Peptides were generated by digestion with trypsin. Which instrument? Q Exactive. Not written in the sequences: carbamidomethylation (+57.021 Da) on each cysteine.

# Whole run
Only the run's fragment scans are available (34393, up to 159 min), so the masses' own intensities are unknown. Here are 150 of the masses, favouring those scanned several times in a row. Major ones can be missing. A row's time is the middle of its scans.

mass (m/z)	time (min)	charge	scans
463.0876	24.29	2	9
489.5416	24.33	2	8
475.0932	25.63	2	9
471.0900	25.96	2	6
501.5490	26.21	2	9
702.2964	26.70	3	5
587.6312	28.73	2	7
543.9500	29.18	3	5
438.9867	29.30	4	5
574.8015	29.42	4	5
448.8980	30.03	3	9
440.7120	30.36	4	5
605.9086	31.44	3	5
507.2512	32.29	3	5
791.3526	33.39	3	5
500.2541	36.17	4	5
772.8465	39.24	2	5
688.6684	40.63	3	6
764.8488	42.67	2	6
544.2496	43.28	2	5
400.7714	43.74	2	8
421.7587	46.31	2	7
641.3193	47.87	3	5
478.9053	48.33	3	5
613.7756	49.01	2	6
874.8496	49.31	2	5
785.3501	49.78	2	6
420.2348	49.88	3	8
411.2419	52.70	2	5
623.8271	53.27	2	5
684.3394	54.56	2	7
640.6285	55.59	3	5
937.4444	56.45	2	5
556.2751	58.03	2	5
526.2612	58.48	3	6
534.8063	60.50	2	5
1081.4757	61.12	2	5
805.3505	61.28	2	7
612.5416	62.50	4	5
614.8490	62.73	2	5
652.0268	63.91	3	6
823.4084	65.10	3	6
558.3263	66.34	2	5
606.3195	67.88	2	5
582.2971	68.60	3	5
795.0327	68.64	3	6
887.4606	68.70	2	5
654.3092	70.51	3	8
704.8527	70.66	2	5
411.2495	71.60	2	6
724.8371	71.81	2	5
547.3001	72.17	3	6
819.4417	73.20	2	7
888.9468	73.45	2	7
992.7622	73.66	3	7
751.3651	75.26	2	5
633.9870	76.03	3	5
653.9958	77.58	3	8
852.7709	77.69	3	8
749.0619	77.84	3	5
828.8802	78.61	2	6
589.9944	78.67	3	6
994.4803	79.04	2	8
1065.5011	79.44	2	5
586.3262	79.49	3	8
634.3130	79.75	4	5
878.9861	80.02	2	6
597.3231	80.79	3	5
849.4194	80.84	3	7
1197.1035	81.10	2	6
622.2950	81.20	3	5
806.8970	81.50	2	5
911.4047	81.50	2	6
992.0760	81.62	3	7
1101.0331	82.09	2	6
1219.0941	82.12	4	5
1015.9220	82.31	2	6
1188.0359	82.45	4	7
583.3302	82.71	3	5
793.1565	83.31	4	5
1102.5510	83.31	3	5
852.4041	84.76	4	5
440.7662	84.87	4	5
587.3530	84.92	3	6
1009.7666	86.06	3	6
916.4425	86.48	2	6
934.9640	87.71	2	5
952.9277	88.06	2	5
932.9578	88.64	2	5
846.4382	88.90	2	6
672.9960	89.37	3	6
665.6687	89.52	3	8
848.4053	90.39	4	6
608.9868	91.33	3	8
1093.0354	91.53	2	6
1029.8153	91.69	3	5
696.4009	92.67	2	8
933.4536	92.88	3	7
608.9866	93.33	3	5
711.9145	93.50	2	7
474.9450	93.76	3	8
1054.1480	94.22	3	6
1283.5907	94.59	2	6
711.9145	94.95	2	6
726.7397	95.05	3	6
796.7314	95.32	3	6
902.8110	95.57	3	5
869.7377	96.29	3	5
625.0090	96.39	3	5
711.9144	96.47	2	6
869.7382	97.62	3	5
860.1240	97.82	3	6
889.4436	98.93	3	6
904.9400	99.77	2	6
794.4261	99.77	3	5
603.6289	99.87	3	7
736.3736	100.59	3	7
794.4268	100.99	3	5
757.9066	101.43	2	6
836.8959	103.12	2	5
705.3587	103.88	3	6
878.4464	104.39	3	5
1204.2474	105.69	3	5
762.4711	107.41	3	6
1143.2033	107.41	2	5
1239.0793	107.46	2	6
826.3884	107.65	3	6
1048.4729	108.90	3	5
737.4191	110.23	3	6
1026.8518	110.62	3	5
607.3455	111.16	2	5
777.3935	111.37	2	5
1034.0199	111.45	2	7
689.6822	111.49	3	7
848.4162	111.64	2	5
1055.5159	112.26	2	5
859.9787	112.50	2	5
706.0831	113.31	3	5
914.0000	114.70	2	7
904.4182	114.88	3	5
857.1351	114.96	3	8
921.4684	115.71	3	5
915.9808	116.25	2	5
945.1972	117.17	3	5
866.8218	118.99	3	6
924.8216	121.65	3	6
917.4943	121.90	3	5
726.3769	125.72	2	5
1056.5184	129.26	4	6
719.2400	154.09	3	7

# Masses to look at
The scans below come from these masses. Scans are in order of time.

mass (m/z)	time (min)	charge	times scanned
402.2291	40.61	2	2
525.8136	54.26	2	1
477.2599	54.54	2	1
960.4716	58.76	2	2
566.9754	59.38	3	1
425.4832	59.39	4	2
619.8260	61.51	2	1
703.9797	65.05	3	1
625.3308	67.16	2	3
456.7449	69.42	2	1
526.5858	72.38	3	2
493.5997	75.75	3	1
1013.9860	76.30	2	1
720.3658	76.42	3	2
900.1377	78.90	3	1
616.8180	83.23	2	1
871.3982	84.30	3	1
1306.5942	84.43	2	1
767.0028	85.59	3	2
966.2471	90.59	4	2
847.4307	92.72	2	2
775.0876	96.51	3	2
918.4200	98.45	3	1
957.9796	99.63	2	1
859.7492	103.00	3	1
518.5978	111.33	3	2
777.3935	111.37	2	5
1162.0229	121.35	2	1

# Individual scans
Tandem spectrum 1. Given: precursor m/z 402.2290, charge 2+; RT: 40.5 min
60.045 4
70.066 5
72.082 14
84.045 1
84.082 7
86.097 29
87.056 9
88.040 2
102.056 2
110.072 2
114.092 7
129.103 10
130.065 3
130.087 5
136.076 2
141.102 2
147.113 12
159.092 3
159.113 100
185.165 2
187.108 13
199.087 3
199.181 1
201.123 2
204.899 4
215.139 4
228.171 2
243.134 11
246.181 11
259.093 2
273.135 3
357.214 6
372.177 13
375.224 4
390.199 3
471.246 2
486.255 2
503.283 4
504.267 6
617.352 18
Explained peaks: y1+ +K at 147.113 | y2+ +V at 246.181 | y3+ +E at 375.224 | y4+ +E at 504.267 | y5+ +L at 617.352 | b2+ +SV at 187.108 | y1-H2O+ at 129.103 | y1-NH3+ at 130.087 | y2-H2O+ at 228.171 | y3-H2O+ at 357.214 | y4-H2O+ at 486.255 | a1+ at 60.045 | a2+ at 159.113 | internal LE-CO at 215.139 | internal LE at 243.134 | internal EE at 259.093 | internal LEE at 372.177 | internal VLEE at 471.246 | V immonium at 72.082 | E-H2O immonium at 84.045 | K-NH3 immonium at 84.082 | L/I immonium at 86.097 | E immonium at 102.056
Best hit: SVLEEVK, probability 99%

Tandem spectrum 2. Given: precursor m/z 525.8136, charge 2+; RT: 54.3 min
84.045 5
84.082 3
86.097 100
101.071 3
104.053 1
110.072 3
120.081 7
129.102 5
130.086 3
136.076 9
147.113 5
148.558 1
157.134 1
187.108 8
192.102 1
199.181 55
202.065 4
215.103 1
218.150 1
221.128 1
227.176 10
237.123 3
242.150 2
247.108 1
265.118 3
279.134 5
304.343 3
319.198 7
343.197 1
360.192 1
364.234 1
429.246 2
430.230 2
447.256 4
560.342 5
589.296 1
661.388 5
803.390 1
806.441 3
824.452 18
Explained peaks: y1+ +K at 147.113 | y2+ +A at 218.150 | y3+ +T at 319.198 | y4+ +Q at 447.256 | y5+ +L at 560.342 | y6+ +T at 661.388 | y7+ +Y at 824.452 | b2+ +LI at 227.176 | y1-H2O+ at 129.102 | y1-NH3+ at 130.086 | y4-H2O+ at 429.246 | y4-NH3+ at 430.230 | y7-H2O+ at 806.441 | a2+ at 199.181 | internal YT-CO at 237.123 | internal LQ at 242.150 | internal YT-H2O at 247.108 | internal YT at 265.118 | internal TLQ at 343.197 | Q-NH3 immonium at 84.045 | K-NH3 immonium at 84.082 | L/I immonium at 86.097 | Q immonium at 101.071 | Y immonium at 136.076
Best hit: LIYTLQTAK, probability 99%

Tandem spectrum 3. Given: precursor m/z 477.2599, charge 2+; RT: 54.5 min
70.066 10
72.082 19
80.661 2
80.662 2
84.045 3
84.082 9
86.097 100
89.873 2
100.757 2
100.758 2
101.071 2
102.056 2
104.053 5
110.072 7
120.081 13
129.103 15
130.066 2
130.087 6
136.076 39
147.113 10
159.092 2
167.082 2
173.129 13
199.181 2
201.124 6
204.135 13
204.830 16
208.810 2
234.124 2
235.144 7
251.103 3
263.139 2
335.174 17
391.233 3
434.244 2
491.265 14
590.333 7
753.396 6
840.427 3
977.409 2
Explained peaks: y1+ +K at 147.113 | y2+ +G at 204.135 | y3+ +M at 335.174 | y4+ +V at 434.244 | y5+ +G at 491.265 | y6+ +V at 590.333 | y7+ +Y at 753.396 | y8+ +S at 840.427 | b2+ +LS at 201.124 | y1-H2O+ at 129.103 | y1-NH3+ at 130.087 | a2+ at 173.129 | internal YV-CO at 235.144 | internal SY at 251.103 | internal YV at 263.139 | V immonium at 72.082 | K-NH3 immonium at 84.082 | L/I immonium at 86.097 | M immonium at 104.053 | Y immonium at 136.076
Best hit: LSYVGVMGK, probability 99%

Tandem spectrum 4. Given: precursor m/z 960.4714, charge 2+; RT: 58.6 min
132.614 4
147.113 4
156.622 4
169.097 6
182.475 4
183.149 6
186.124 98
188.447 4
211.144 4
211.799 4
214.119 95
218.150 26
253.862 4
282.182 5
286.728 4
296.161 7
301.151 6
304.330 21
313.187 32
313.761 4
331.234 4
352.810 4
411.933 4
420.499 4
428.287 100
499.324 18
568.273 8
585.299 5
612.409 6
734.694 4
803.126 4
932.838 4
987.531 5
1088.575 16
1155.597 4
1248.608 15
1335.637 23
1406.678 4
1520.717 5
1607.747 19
Explained peaks: y1+ +K at 147.113 | y2+ +A at 218.150 | y3+ +L at 331.234 | y4+ +P at 428.287 | y5+ +A at 499.324 | y6+ +L at 612.409 | y9+ +TNC at 987.531 | y10+ +T at 1088.575 | y11+ +C at 1248.608 | y12+ +S at 1335.637 | y13+ +A at 1406.678 | y14+ +N at 1520.717 | y15+ +S at 1607.747 | b2+ +NV at 214.119 | b3+ +V at 313.187 | b6+ +SNA at 585.299 | b3-NH3+ at 296.161 | b6-NH3+ at 568.273 | a2+ at 186.124 | internal AP at 169.097 | internal PL-CO at 183.149 | internal PL at 211.144 | internal LAP at 282.182 | internal VSN at 301.151
Best hit: NVVSNASCTTNCLAPLAK, probability 99%

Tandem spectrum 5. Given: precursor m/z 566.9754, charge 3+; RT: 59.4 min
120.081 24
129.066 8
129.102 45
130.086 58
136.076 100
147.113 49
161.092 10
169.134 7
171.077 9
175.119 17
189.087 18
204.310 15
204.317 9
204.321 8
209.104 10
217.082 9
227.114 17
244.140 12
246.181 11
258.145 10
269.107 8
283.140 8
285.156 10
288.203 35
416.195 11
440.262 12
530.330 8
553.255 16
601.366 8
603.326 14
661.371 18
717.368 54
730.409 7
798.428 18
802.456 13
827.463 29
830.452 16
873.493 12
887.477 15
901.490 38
Explained peaks: y1+ +K at 147.113 | y2+ +V at 246.181 | y5+ +VNA at 530.330 | y6+ +M at 661.371 | y7+ +H at 798.428 | b2+ +SR at 244.140 | b4+ +PV at 440.262 | b5+ +Y at 603.326 | b6+ +N at 717.368 | b7+ +I at 830.452 | b8+ +A at 901.490 | y1-H2O+ at 129.102 | y1-NH3+ at 130.086 | b2-NH3+ at 227.114 | a7+ at 802.456 | a8+ at 873.493 | internal AH at 209.104 | internal HM at 269.107 | internal VNA at 285.156 | internal MVNA at 416.195 | Y immonium at 136.076
Best hit: SRPVYNIAHMVNAVK, probability 99%

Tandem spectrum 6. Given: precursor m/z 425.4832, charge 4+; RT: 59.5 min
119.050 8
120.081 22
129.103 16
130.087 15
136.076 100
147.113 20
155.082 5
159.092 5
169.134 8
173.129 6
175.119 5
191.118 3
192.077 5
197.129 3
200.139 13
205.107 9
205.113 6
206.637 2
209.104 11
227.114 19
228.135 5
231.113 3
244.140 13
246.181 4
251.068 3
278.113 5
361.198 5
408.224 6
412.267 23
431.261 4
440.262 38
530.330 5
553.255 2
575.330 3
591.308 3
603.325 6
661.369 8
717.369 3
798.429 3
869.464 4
The same neutral mass as scan 5, in a different charge state and at about the same time. Recurring here: scan 5's b4+, b5+, b6+, y1+, y2+, y5+, y6+ and y7+.
Explained peaks: y1+ +K at 147.113 | y2+ +V at 246.181 | y4+ +NA at 431.261 | y5+ +V at 530.330 | y6+ +M at 661.369 | y7+ +H at 798.429 | y8+ +A at 869.464 | b2+ +SR at 244.140 | b4+ +PV at 440.262 | b5+ +Y at 603.325 | b6+ +N at 717.369 | y1-H2O+ at 129.103 | y1-NH3+ at 130.087 | b2-NH3+ at 227.114 | a4+ at 412.267 | a5+ at 575.330 | internal PV-CO at 169.134 | internal PV at 197.129 | internal NI-CO at 200.139 | internal AH at 209.104 | internal NI at 228.135 | internal YN at 278.113 | Y immonium at 136.076
Best hit: SRPVYNIAHMVNAVK, probability 99%

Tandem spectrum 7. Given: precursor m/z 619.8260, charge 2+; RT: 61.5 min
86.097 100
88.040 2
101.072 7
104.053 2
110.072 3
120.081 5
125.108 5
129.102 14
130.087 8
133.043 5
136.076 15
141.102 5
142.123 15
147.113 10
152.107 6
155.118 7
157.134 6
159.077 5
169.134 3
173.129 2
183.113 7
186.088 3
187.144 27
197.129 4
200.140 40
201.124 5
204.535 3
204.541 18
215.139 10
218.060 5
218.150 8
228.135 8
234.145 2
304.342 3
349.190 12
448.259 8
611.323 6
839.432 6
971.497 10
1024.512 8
Explained peaks: y1+ +K at 147.113 | y2+ +A at 218.150 | y3+ +M at 349.190 | y4+ +V at 448.259 | y5+ +Y at 611.323 | y7+ +DL at 839.432 | y9+ +GQ at 1024.512 | b2+ +LT at 215.139 | y1-H2O+ at 129.102 | y1-NH3+ at 130.087 | y2-H2O+ at 200.140 | y2-NH3+ at 201.124 | b2-H2O+ at 197.129 | a2+ at 187.144 | internal TG at 159.077 | internal GQ at 186.088 | L/I immonium at 86.097 | D immonium at 88.040 | Q immonium at 101.072 | M immonium at 104.053 | Y immonium at 136.076
Best hit: LTGQDLYVMAK, probability 99%

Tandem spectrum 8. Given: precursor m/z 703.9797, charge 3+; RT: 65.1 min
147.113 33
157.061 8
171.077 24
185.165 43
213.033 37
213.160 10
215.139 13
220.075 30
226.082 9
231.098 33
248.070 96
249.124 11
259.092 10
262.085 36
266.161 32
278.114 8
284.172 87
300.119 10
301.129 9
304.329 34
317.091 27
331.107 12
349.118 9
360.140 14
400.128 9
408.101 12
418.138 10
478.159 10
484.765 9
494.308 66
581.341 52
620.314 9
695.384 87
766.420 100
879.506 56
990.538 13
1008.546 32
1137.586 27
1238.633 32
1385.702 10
Explained peaks: y1+ +K at 147.113 | y2+ +H at 284.172 | y4+ +PI at 494.308 | y5+ +S at 581.341 | y6+ +N at 695.384 | y7+ +A at 766.420 | y8+ +L at 879.506 | y9+ +E at 1008.546 | y10+ +E at 1137.586 | y11+ +T at 1238.633 | y12+ +F at 1385.702 | b2+ +SC at 248.070 | b3+ +C at 408.101 | y2-H2O+ at 266.161 | y9-H2O+ at 990.538 | a2+ at 220.075 | internal TE at 231.098 | internal FT at 249.124 | internal EE at 259.092 | internal CT at 262.085 | internal CTS-H2O at 331.107 | internal CTS at 349.118 | internal TEE at 360.140 | internal CTSE at 478.159
Best hit: SCCTSEFTEELANSPIHK, probability 99%

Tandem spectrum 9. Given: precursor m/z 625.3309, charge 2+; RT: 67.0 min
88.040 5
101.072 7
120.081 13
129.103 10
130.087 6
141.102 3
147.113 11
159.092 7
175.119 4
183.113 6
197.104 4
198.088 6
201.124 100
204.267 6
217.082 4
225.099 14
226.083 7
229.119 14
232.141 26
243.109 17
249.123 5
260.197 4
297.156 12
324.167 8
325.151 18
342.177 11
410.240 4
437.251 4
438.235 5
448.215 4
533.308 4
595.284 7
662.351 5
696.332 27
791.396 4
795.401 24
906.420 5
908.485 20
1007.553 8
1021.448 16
Explained peaks: y1+ +R at 175.119 | y2+ +G at 232.141 | y4+ +TD at 448.215 | y5+ +F at 595.284 | y6+ +T at 696.332 | y7+ +V at 795.401 | y8+ +L at 908.485 | y9+ +V at 1007.553 | b2+ +QN at 243.109 | b3+ +V at 342.177 | b2-H2O+ at 225.099 | b2-NH3+ at 226.083 | b3-H2O+ at 324.167 | b3-NH3+ at 325.151 | b4-H2O+ at 437.251 | b4-NH3+ at 438.235 | a1+ at 101.072 | internal VT-H2O at 183.113 | internal VT at 201.124 | internal TD at 217.082 | internal TF at 249.123 | D immonium at 88.040 | F immonium at 120.081
Best hit: QNVLVTFTDGR, probability 99%
Probable second peptide in the scan: DLDDEESWIK [z=2] - y1+ at 147.113 | b2+ at 229.119 | y2+ at 260.197 | y4+ at 533.308 | y5+ at 662.351 | y6+ at 791.396 | y7+ at 906.420 | y8+ at 1021.448

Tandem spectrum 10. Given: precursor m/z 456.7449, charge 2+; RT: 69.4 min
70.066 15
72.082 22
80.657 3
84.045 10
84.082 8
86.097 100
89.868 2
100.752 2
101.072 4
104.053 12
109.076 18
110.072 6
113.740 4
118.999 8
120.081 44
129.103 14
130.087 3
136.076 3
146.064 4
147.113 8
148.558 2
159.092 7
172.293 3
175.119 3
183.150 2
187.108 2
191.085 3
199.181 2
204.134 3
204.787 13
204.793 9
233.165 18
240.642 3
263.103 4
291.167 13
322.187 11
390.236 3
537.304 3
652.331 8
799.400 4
Explained peaks: y1+ +K at 147.113 | y2+ +G at 204.134 | y3+ +S at 291.167 | y4+ +V at 390.236 | y5+ +F at 537.304 | y6+ +D at 652.331 | y7+ +F at 799.400 | y1-H2O+ at 129.103 | y1-NH3+ at 130.087 | y2-NH3+ at 187.108 | a2+ at 233.165 | internal FD at 263.103 | V immonium at 72.082 | K-NH3 immonium at 84.082 | L/I immonium at 86.097 | F immonium at 120.081
Best hit: LFDFVSGK, probability 99%

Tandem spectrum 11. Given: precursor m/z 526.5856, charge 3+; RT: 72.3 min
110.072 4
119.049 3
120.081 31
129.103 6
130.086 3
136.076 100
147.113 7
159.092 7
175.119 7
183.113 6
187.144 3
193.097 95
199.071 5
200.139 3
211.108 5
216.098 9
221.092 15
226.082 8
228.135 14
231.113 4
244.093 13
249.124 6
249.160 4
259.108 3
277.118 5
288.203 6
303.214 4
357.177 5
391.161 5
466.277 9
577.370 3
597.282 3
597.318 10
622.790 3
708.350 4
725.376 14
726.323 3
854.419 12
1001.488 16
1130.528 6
Explained peaks: y1+ +K at 147.113 | y2+ +R at 303.214 | y3+ +Y at 466.277 | y4+ +M at 597.318 | y5+ +Q at 725.376 | y6+ +E at 854.419 | y7+ +F at 1001.488 | y8+ +E at 1130.528 | y9++ +N at 622.790 | b2+ +GY at 221.092 | y1-H2O+ at 129.103 | y1-NH3+ at 130.086 | y5-NH3+ at 708.350 | a2+ at 193.097 | internal LN-CO at 200.139 | internal NE-CO at 216.098 | internal NE-H2O at 226.082 | internal LN at 228.135 | internal NE at 244.093 | internal EF-CO at 249.124 | internal EF-H2O at 259.108 | internal EF at 277.118 | internal LNE at 357.177 | internal NEF at 391.161 | F immonium at 120.081 | Y immonium at 136.076
Best hit: GYLNEFEQMYRK, probability 99%

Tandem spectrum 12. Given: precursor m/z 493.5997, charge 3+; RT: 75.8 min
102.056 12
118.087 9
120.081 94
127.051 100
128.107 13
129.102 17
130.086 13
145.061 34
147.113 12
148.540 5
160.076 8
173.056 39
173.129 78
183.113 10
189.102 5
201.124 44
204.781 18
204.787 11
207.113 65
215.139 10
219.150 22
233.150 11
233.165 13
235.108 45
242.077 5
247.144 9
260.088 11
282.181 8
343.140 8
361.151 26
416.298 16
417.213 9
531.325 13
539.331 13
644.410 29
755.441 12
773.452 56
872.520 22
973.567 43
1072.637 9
Explained peaks: y1+ +K at 147.113 | y3+ +RL at 416.298 | y4+ +D at 531.325 | y5+ +L at 644.410 | y6+ +E at 773.452 | y7+ +V at 872.520 | y8+ +T at 973.567 | y9+ +V at 1072.637 | b2+ +GD at 173.056 | b3+ +S at 260.088 | y1-H2O+ at 129.102 | y1-NH3+ at 130.086 | y6-H2O+ at 755.441 | b3-H2O+ at 242.077 | a2+ at 145.061 | internal VT-CO at 173.129 | internal VT-H2O at 183.113 | internal VT at 201.124 | internal SF-CO at 207.113 | internal FV-CO at 219.150 | internal SF at 235.108 | internal FV at 247.144 | E immonium at 102.056 | F immonium at 120.081
Best hit: GDSFVTVELDRLK, probability 99%

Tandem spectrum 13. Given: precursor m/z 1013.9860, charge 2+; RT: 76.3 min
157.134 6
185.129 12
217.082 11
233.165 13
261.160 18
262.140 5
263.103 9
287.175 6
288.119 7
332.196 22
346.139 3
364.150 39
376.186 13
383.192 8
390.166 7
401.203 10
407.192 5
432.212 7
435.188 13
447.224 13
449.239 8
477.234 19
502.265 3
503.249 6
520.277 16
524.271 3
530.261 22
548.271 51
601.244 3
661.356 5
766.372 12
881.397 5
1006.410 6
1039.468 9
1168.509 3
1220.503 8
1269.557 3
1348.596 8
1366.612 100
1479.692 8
Explained peaks: y2+ +DK at 262.140 | y4+ +YV at 524.271 | y6+ +QN at 766.372 | y7+ +D at 881.397 | y9+ +GT at 1039.468 | y10+ +E at 1168.509 | y11+ +T at 1269.557 | y12+ +P at 1366.612 | y13+ +I at 1479.692 | b2+ +TD at 217.082 | b3+ +F at 364.150 | b4+ +L at 477.234 | b5+ +A at 548.271 | b6+ +I at 661.356 | y12-H2O+ at 1348.596 | b3-H2O+ at 346.139 | b5-H2O+ at 530.261 | a4+ at 449.239 | a5+ at 520.277 | internal LA-CO at 157.134 | internal LA at 185.129 | internal FL-CO at 233.165 | internal FL at 261.160 | internal DF at 263.103 | internal TEG at 288.119 | internal FLA at 332.196 | internal DFL at 376.186 | internal DFLA at 447.224 | internal PTEGTD at 601.244
Best hit: TDFLAIPTEGTDQNYVDK, probability 99%

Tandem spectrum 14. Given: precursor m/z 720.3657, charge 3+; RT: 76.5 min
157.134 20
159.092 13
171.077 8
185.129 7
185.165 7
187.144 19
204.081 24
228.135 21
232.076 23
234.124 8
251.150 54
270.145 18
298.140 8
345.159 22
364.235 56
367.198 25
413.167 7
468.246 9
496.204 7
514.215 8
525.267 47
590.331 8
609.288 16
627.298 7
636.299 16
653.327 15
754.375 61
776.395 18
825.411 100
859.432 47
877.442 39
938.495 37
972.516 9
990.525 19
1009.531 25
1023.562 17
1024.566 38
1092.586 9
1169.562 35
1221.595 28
Explained peaks: y3+ +GYK at 367.198 | y4+ +T at 468.246 | y5+ +G at 525.267 | y6+ +Q at 653.327 | y7+ +T at 754.375 | y8+ +A at 825.411 | y9+ +I at 938.495 | y10+ +A at 1009.531 | y11+ +C at 1169.562 | b2+ +IH at 251.150 | b3+ +L at 364.235 | b5+ +PE at 590.331 | b7+ +AD at 776.395 | b8+ +T at 877.442 | b9+ +I at 990.525 | b11+ +CA at 1221.595 | y6-NH3+ at 636.299 | b8-H2O+ at 859.432 | b9-H2O+ at 972.516 | internal AI-CO at 157.134 | internal AI at 185.129 | internal CA-CO at 204.081 | internal CA at 232.076 | internal PEA at 298.140 | internal ICA at 345.159 | internal PEAD at 413.167 | internal PEADT at 514.215 | internal PEADTI at 627.298
Best hit: IHLPEADTICAIATQGTGYK, probability 99%

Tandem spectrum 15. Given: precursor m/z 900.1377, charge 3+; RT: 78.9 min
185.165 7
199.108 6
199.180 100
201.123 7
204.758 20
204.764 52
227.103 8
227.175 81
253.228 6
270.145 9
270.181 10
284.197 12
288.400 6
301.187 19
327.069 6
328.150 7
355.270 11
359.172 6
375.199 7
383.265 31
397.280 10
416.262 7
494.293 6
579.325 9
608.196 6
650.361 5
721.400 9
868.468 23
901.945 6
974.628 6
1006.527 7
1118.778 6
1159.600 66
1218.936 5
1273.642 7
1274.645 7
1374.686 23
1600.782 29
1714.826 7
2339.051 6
Explained peaks: y3+ +LQR at 416.262 | y4+ +Y at 579.325 | y5+ +A at 650.361 | y6+ +A at 721.400 | y7+ +F at 868.468 | y10+ +PGH at 1159.600 | y11+ +N at 1273.642 | y12+ +T at 1374.686 | y14+ +PE at 1600.782 | y15+ +N at 1714.826 | b2+ +II at 227.175 | b4+ +LG at 397.280 | a2+ at 199.180 | internal PE-CO at 199.108 | internal TV at 201.123 | internal PE at 227.103 | internal LGV at 270.181 | internal ILG at 284.197 | internal PET at 328.150 | internal ILGV at 383.265 | y11+ M+1 at 1274.645
Best hit: IILGVSTVNSNPETNPGHFAAYLQR, probability 99%

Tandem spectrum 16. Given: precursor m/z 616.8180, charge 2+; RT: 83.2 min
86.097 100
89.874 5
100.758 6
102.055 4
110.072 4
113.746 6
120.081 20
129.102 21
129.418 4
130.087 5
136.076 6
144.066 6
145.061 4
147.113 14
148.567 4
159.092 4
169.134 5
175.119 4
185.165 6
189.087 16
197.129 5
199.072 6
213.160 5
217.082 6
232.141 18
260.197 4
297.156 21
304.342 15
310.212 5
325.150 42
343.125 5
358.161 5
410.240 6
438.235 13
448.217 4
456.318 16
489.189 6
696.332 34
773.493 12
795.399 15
Compared with scan 9, the neutral mass is about 17.03 Da lighter. Shared peaks include scan 9's y1+, y2+, y4+, y6+ and y7+. Moved by the same mass: that scan's b3+ to 325.150.
Explained peaks: y1+ +R at 175.119 | y2+ +G at 232.141 | y4+ +TD at 448.217 | y6+ +TF at 696.332 | y7+ +V at 795.399 | b3+ +(-17.03)-QNV at 325.150 | b4+ +L at 438.235 | a3+ at 297.156 | a4+ at 410.240 | internal VL-CO at 185.165 | internal TD-CO at 189.087 | internal TD-H2O at 199.072 | internal VL at 213.160 | internal TD at 217.082 | L/I immonium at 86.097 | F immonium at 120.081
Best hit: (-17.03)-QNVLVTFTDGR, probability 99%

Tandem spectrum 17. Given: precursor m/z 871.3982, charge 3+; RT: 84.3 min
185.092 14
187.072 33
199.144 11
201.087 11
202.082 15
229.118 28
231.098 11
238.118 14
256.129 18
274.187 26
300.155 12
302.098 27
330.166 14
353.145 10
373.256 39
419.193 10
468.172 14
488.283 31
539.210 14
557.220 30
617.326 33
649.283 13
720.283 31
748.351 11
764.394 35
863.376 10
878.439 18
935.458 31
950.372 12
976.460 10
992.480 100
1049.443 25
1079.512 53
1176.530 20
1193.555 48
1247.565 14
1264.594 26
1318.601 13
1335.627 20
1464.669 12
Explained peaks: y2+ +VR at 274.187 | y3+ +V at 373.256 | y4+ +D at 488.283 | y5+ +E at 617.326 | y6+ +F at 764.394 | y7+ +N at 878.439 | y8+ +G at 935.458 | y9+ +G at 992.480 | y10+ +S at 1079.512 | y11+ +N at 1193.555 | y12+ +A at 1264.594 | y13+ +A at 1335.627 | y14+ +E at 1464.669 | b2+ +AD at 187.072 | b3+ +D at 302.098 | b6+ +PSA at 557.220 | b7+ +Y at 720.283 | b9+ +TE at 950.372 | b10+ +V at 1049.443 | y11-NH3+ at 1176.530 | y12-NH3+ at 1247.565 | y13-NH3+ at 1318.601 | b5-H2O+ at 468.172 | b6-H2O+ at 539.210 | internal PS at 185.092 | internal VV at 199.144 | internal EA at 201.087 | internal NS at 202.082 | internal EV at 229.118 | internal TE at 231.098 | internal PSA-H2O at 238.118 | internal PSA at 256.129 | internal VEA at 300.155 | internal TEV at 330.166 | internal PSAY at 419.193 | internal PSAYTE at 649.283
Best hit: ADDPSAYTEVVEAANSGGNFEDVVR, probability 99%

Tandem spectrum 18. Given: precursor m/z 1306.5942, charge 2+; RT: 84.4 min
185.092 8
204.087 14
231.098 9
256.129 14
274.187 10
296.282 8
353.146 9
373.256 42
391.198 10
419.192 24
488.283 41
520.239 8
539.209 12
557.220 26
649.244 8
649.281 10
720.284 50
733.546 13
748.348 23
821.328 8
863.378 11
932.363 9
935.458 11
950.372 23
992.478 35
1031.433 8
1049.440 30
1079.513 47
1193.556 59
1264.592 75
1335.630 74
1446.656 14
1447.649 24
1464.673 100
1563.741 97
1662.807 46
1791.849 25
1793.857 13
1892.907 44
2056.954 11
Same neutral mass as scan 17, in a different charge state and at about the same time. Shared peaks include that scan's y4+, y8+, y9+, y10+, y11+, y12+, y13+ and y14+.
Explained peaks: y2+ +VR at 274.187 | y3+ +V at 373.256 | y4+ +D at 488.283 | y8+ at 935.458 | y9+ +G at 992.478 | y10+ +S at 1079.513 | y11+ +N at 1193.556 | y12+ +A at 1264.592 | y13+ +A at 1335.630 | y14+ +E at 1464.673 | y15+ +V at 1563.741 | y16+ +V at 1662.807 | y17+ +E at 1791.849 | y18+ +T at 1892.907 | b6+ at 557.220 | b7+ +Y at 720.284 | b8+ +T at 821.328 | b9+ +E at 950.372 | b10+ +V at 1049.440 | y14-H2O+ at 1446.656 | y14-NH3+ at 1447.649 | b6-H2O+ at 539.209 | b9-H2O+ at 932.363 | b10-H2O+ at 1031.433 | internal PS at 185.092 | internal TE at 231.098 | internal PSA at 256.129 | internal PSAY at 419.192 | internal PSAYT at 520.239 | internal PSAYTE at 649.281
Best hit: ADDPSAYTEVVEAANSGGNFEDVVR, probability 99%

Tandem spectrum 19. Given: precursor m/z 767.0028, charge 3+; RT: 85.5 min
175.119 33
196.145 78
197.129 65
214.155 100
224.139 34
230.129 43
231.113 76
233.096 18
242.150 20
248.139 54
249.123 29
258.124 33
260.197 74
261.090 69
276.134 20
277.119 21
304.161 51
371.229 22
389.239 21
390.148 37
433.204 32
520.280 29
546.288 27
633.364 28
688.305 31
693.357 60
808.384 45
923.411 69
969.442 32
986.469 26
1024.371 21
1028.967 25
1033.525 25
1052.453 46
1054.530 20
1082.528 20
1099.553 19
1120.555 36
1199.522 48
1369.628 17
Explained peaks: y2+ +LK at 260.197 | y3+ +E at 389.239 | y4+ +M at 520.280 | y5+ +I at 633.364 | y9+ at 1033.525 | y10+ +S at 1120.555 | b2+ +QF at 276.134 | y3-H2O+ at 371.229 | b2-H2O+ at 258.124 | b3-NH3+ at 390.148 | b8-H2O+ at 1024.371 | a2+ at 248.139
Best hit: QFMEFDEDHSGDIDIMELK, probability 90%
Probable second peptide in the scan: QLPFRGDDGIFEDDFIEER [z=3] - y1+ at 175.119 | b2+ at 242.150 | y2+ at 304.161 | y3+ at 433.204 | y4+ at 546.288 | y5+ at 693.357 | y6+ at 808.384 | y7+ at 923.411 | b9+ at 986.469 | y8+ at 1052.453 | b10+ at 1099.553 | y9+ at 1199.522 | y11+ at 1369.628

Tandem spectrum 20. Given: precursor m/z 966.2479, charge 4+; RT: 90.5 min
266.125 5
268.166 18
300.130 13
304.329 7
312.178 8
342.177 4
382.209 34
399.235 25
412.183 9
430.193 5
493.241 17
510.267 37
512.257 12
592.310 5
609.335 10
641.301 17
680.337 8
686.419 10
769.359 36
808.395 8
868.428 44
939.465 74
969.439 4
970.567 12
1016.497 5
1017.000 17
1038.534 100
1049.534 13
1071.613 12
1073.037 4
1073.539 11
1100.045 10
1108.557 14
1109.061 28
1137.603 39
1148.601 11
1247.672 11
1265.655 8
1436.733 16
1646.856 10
Explained peaks: y2+ +HR at 312.178 | y4+ +EA at 512.257 | y5+ +E at 641.301 | y6+ +Q at 769.359 | y7+ +V at 868.428 | y8+ +A at 939.465 | y9+ +V at 1038.534 | y10+ +V at 1137.603 | y11+ +Q at 1265.655 | y13+ +GN at 1436.733 | y15+ +PL at 1646.856 | y20++ at 1073.539 | b4+ at 430.193 | b6+ +LH at 680.337 | b7+ +Q at 808.395 | b9+ +LQ at 1049.534 | b10+ +V at 1148.601 | b11+ +V at 1247.672 | b18++ at 1016.497 | b19++ +L at 1073.037 | b20++ +A at 1108.557 | b4-H2O+ at 412.183 | b20-NH3++ at 1100.045 | internal HQ at 266.125 | internal PLG at 268.166 | internal GNQ at 300.130 | internal NQV at 342.177 | internal PLGN at 382.209 | internal PLGNQ at 510.267 | internal PLGNQV at 609.335 | b20++ M+1 at 1109.061
Best hit: DLNSLHQLQVVHQGFEADLAPLGNQVVAVQEEAHR, probability 99%

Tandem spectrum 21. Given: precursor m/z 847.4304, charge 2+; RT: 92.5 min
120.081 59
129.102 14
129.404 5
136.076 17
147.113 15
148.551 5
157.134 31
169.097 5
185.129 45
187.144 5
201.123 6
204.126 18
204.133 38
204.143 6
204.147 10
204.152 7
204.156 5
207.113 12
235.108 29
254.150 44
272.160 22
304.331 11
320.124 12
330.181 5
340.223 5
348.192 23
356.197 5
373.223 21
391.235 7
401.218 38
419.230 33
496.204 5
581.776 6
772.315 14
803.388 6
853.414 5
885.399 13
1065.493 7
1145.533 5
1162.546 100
Explained peaks: y1+ +K at 147.113 | y3+ +LM at 391.235 | y7+ at 853.414 | y9+ +PD at 1065.493 | y10+ +P at 1162.546 | y10++ at 581.776 | b2+ +AI at 185.129 | b3+ +S at 272.160 | b4+ +F at 419.230 | y1-H2O+ at 129.102 | b3-H2O+ at 254.150 | b4-H2O+ at 401.218 | a2+ at 157.134 | internal IS at 201.123 | internal SF-CO at 207.113 | internal SF at 235.108 | internal ISF-H2O at 330.181 | internal ISF at 348.192 | internal PPDGE at 496.204 | F immonium at 120.081
Best hit: AISFIPPDGEFELMK, probability 98%

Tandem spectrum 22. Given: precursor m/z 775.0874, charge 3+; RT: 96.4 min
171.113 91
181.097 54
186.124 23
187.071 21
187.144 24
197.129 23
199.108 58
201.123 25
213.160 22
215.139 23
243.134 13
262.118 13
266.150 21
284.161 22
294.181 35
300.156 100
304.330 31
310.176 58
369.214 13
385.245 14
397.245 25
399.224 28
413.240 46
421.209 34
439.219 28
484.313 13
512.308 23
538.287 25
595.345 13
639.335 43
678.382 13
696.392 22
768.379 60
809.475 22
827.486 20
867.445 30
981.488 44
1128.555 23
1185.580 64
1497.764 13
Explained peaks: y2+ +YK at 310.176 | y3+ +E at 439.219 | y4+ +V at 538.287 | y5+ +T at 639.335 | y6+ +E at 768.379 | y7+ +V at 867.445 | y8+ +N at 981.488 | y9+ +F at 1128.555 | y10+ +G at 1185.580 | b2+ +LG at 171.113 | b4+ +E(+14.02)V at 413.240 | b5+ +V at 512.308 | b8+ +TTI at 827.486 | y3-H2O+ at 421.209 | b6-H2O+ at 595.345 | b7-H2O+ at 696.392 | b8-H2O+ at 809.475 | a4+ at 385.245 | a5+ at 484.313 | internal PT-H2O at 181.097 | internal TI-CO at 187.144 | internal TI-H2O at 197.129 | internal PT at 199.108 | internal VT at 201.123 | internal TI at 215.139 | internal E(+14.02)V at 243.134 | internal FN at 262.118 | internal GE(+14.02)V at 300.156 | internal PTIG at 369.214 | internal GE(+14.02)VV at 399.224
Best hit: LGE(+14.02)VVTTIPTIGFNVETVEYK, probability 25%

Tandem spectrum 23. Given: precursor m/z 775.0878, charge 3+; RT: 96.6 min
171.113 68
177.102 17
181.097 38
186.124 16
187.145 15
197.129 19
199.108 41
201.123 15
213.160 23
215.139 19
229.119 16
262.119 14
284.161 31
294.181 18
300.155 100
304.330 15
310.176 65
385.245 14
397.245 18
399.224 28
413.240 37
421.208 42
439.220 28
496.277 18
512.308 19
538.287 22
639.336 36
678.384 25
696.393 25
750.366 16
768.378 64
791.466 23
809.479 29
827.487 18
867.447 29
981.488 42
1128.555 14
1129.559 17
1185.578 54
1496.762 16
Explained peaks: y2+ +YK at 310.176 | y3+ +E at 439.220 | y4+ +V at 538.287 | y5+ +T at 639.336 | y6+ +E at 768.378 | y7+ +V at 867.447 | y8+ +N at 981.488 | y9+ +F at 1128.555 | y10+ +G at 1185.578 | y13+ +PTI at 1496.762 | b2+ +LG at 171.113 | b4+ +E(+14.02)V at 413.240 | b5+ +V at 512.308 | b8+ +TTI at 827.487 | y3-H2O+ at 421.208 | y6-H2O+ at 750.366 | b7-H2O+ at 696.393 | b8-H2O+ at 809.479 | a4+ at 385.245 | internal PT-H2O at 181.097 | internal TI-CO at 187.145 | internal TI-H2O at 197.129 | internal PT at 199.108 | internal VT at 201.123 | internal TI at 215.139 | internal VE at 229.119 | internal FN at 262.119 | internal GE(+14.02)V at 300.155 | internal GE(+14.02)VV at 399.224 | y9+ M+1 at 1129.559
Best hit: LGE(+14.02)VVTTIPTIGFNVETVEYK, probability 25%

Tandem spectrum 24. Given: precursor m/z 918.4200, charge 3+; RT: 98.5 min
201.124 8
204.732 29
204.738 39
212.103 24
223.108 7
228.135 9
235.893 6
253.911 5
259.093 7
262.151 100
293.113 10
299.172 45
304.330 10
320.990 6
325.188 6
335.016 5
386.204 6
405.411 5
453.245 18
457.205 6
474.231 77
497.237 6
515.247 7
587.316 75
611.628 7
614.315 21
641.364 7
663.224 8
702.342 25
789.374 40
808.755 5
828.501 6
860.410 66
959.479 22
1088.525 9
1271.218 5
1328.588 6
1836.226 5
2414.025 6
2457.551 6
Explained peaks: y2+ +SR at 262.151 | y4+ +PD at 474.231 | y5+ +L at 587.316 | y6+ +D at 702.342 | y7+ +S at 789.374 | y8+ +A at 860.410 | y9+ +V at 959.479 | y10+ +E at 1088.525 | b3+ +NAL at 299.172 | b4+ +S at 386.204 | b5+ +E at 515.247 | b6+ +V at 614.315 | y4-NH3+ at 457.205 | y12-H2O+ at 1328.588 | b5-H2O+ at 497.237 | internal LS at 201.124 | internal EE at 259.093
Best hit: NALSEVLEQYGSDEEEVASDLPDSR at M+1, probability 98%

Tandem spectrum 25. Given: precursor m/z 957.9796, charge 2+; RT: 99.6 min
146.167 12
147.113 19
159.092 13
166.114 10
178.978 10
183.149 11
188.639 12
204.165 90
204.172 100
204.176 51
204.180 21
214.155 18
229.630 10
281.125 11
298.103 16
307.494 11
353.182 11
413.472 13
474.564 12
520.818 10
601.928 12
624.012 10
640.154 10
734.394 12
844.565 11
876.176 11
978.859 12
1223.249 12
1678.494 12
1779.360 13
Explained peaks: none
Best hit: no reliable match

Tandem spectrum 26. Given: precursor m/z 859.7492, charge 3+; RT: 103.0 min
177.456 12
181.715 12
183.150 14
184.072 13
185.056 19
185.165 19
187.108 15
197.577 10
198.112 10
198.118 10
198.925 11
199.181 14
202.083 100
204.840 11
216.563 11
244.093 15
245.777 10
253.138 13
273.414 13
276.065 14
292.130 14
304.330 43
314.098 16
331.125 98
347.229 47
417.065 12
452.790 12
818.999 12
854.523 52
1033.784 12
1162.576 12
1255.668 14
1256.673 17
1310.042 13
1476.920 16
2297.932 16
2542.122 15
Explained peaks: y3+ +TVK at 347.229 | y10+ at 1255.668 | b2+ +SN at 202.083 | b3+ +E at 331.125 | b2-H2O+ at 184.072 | b2-NH3+ at 185.056 | b3-NH3+ at 314.098 | y10+ M+1 at 1256.673
Best hit: SNEYQLIDCAQYFLDRVDTVK, probability 60%

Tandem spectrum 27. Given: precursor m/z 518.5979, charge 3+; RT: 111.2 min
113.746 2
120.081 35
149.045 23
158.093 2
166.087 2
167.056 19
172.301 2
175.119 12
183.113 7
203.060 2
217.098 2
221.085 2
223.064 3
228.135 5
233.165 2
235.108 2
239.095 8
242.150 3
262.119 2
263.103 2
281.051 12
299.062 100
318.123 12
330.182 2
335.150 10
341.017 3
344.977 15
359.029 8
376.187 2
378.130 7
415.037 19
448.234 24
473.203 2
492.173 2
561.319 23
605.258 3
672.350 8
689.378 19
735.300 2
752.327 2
Explained peaks: y1+ +R at 175.119 | y2+ +C at 335.150 | y3+ +I at 448.234 | y4+ +I at 561.319 | y5+ +Q at 689.378 | b2+ +LN at 228.135 | b5+ +FDD at 605.258 | b6+ +F at 752.327 | y1-NH3+ at 158.093 | y2-NH3+ at 318.123 | y5-NH3+ at 672.350 | b4-NH3+ at 473.203 | b6-NH3+ at 735.300 | internal DFL at 376.187 | internal FDD at 378.130 | internal NFDD at 492.173 | F immonium at 120.081
Best hit: LNFDDFLQIICR, probability 99%

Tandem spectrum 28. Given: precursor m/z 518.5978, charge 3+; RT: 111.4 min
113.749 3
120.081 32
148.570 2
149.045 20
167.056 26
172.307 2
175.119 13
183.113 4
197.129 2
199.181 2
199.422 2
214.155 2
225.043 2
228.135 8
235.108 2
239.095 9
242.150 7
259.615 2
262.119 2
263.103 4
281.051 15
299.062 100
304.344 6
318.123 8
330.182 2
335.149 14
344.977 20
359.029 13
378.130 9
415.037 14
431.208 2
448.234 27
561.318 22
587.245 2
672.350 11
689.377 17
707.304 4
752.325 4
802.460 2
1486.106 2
Same precursor as scan 27 and at about the same time. Shared peaks include that scan's b2+, b6+, y1+, y2+, y3+, y4+ and y5+.
Explained peaks: y1+ +R at 175.119 | y2+ +C at 335.149 | y3+ +I at 448.234 | y4+ +I at 561.318 | y5+ +Q at 689.377 | y6+ +L at 802.460 | b2+ +LN at 228.135 | b6+ at 752.325 | y2-NH3+ at 318.123 | y3-NH3+ at 431.208 | y5-NH3+ at 672.350 | b5-H2O+ at 587.245 | internal FDD at 378.130 | F immonium at 120.081
Best hit: LNFDDFLQIICR, probability 99%

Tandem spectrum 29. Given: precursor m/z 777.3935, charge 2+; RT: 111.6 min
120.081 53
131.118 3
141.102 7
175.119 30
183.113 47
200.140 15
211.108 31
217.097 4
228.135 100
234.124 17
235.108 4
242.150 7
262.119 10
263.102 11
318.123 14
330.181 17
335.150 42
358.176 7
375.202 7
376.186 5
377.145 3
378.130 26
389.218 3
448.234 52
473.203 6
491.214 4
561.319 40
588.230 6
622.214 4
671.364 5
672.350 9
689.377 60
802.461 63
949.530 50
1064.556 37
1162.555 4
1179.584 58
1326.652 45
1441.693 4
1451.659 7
Same neutral mass as scan 27, at another charge and at about the same time. Recurring here: scan 27's b2+, y1+, y2+, y3+, y4+ and y5+.
Explained peaks: y1+ +R at 175.119 | y2+ +C at 335.150 | y3+ +I at 448.234 | y4+ +I at 561.319 | y5+ +Q at 689.377 | y6+ +L at 802.461 | y7+ +F at 949.530 | y8+ +D at 1064.556 | y9+ +D at 1179.584 | y10+ +F at 1326.652 | b2+ +LN at 228.135 | b3+ +F at 375.202 | y2-NH3+ at 318.123 | y5-NH3+ at 672.350 | y9-NH3+ at 1162.555 | b2-NH3+ at 211.108 | b3-NH3+ at 358.176 | b4-NH3+ at 473.203 | b5-NH3+ at 588.230 | a2+ at 200.140 | internal NF-CO at 234.124 | internal FD-CO at 235.108 | internal LQ at 242.150 | internal NF at 262.119 | internal FD at 263.102 | internal DFL at 376.186 | internal NFD at 377.145 | internal FDD at 378.130 | internal FLQ at 389.218 | internal DDFL at 491.214 | F immonium at 120.081
Best hit: LNFDDFLQIICR, probability 99%

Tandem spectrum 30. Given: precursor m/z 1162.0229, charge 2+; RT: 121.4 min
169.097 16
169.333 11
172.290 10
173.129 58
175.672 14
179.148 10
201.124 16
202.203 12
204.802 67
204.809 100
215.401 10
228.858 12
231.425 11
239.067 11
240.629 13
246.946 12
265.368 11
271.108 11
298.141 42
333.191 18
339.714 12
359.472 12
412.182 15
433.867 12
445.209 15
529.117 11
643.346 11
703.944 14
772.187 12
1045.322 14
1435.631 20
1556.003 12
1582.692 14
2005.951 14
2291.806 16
Explained peaks: y2+ +WK at 333.191 | y11+ at 1435.631 | y12+ +F at 1582.692 | b2+ +SI at 201.124 | a2+ at 173.129
Best hit: SIENPAEFWGDYASEFFWK, probability 60%

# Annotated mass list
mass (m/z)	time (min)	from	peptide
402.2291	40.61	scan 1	SVLEEVK
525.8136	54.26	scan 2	LIYTLQTAK
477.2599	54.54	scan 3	LSYVGVMGK
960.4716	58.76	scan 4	NVVSNASCTTNCLAPLAK
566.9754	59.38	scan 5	SRPVYNIAHMVNAVK
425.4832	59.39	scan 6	SRPVYNIAHMVNAVK
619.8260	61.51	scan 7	LTGQDLYVMAK
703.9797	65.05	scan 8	SCCTSEFTEELANSPIHK
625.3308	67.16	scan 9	QNVLVTFTDGR
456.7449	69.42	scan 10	LFDFVSGK
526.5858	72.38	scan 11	GYLNEFEQMYRK
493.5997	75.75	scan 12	GDSFVTVELDRLK
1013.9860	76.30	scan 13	TDFLAIPTEGTDQNYVDK
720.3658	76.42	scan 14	IHLPEADTICAIATQGTGYK
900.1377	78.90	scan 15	IILGVSTVNSNPETNPGHFAAYLQR
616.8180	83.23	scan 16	(-17.03)-QNVLVTFTDGR
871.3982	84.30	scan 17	ADDPSAYTEVVEAANSGGNFEDVVR
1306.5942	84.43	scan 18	ADDPSAYTEVVEAANSGGNFEDVVR
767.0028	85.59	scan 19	QFMEFDEDHSGDIDIMELK
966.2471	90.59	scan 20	DLNSLHQLQVVHQGFEADLAPLGNQVVAVQEEAHR
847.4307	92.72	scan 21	AISFIPPDGEFELMK
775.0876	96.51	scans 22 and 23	LGE(+14.02)VVTTIPTIGFNVETVEYK (only a guess)
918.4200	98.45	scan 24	NALSEVLEQYGSDEEEVASDLPDSR at M+1
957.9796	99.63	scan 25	unknown
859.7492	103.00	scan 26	SNEYQLIDCAQYFLDRVDTVK (uncertain)
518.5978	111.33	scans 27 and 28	LNFDDFLQIICR
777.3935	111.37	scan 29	LNFDDFLQIICR
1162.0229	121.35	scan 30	SIENPAEFWGDYASEFFWK (uncertain)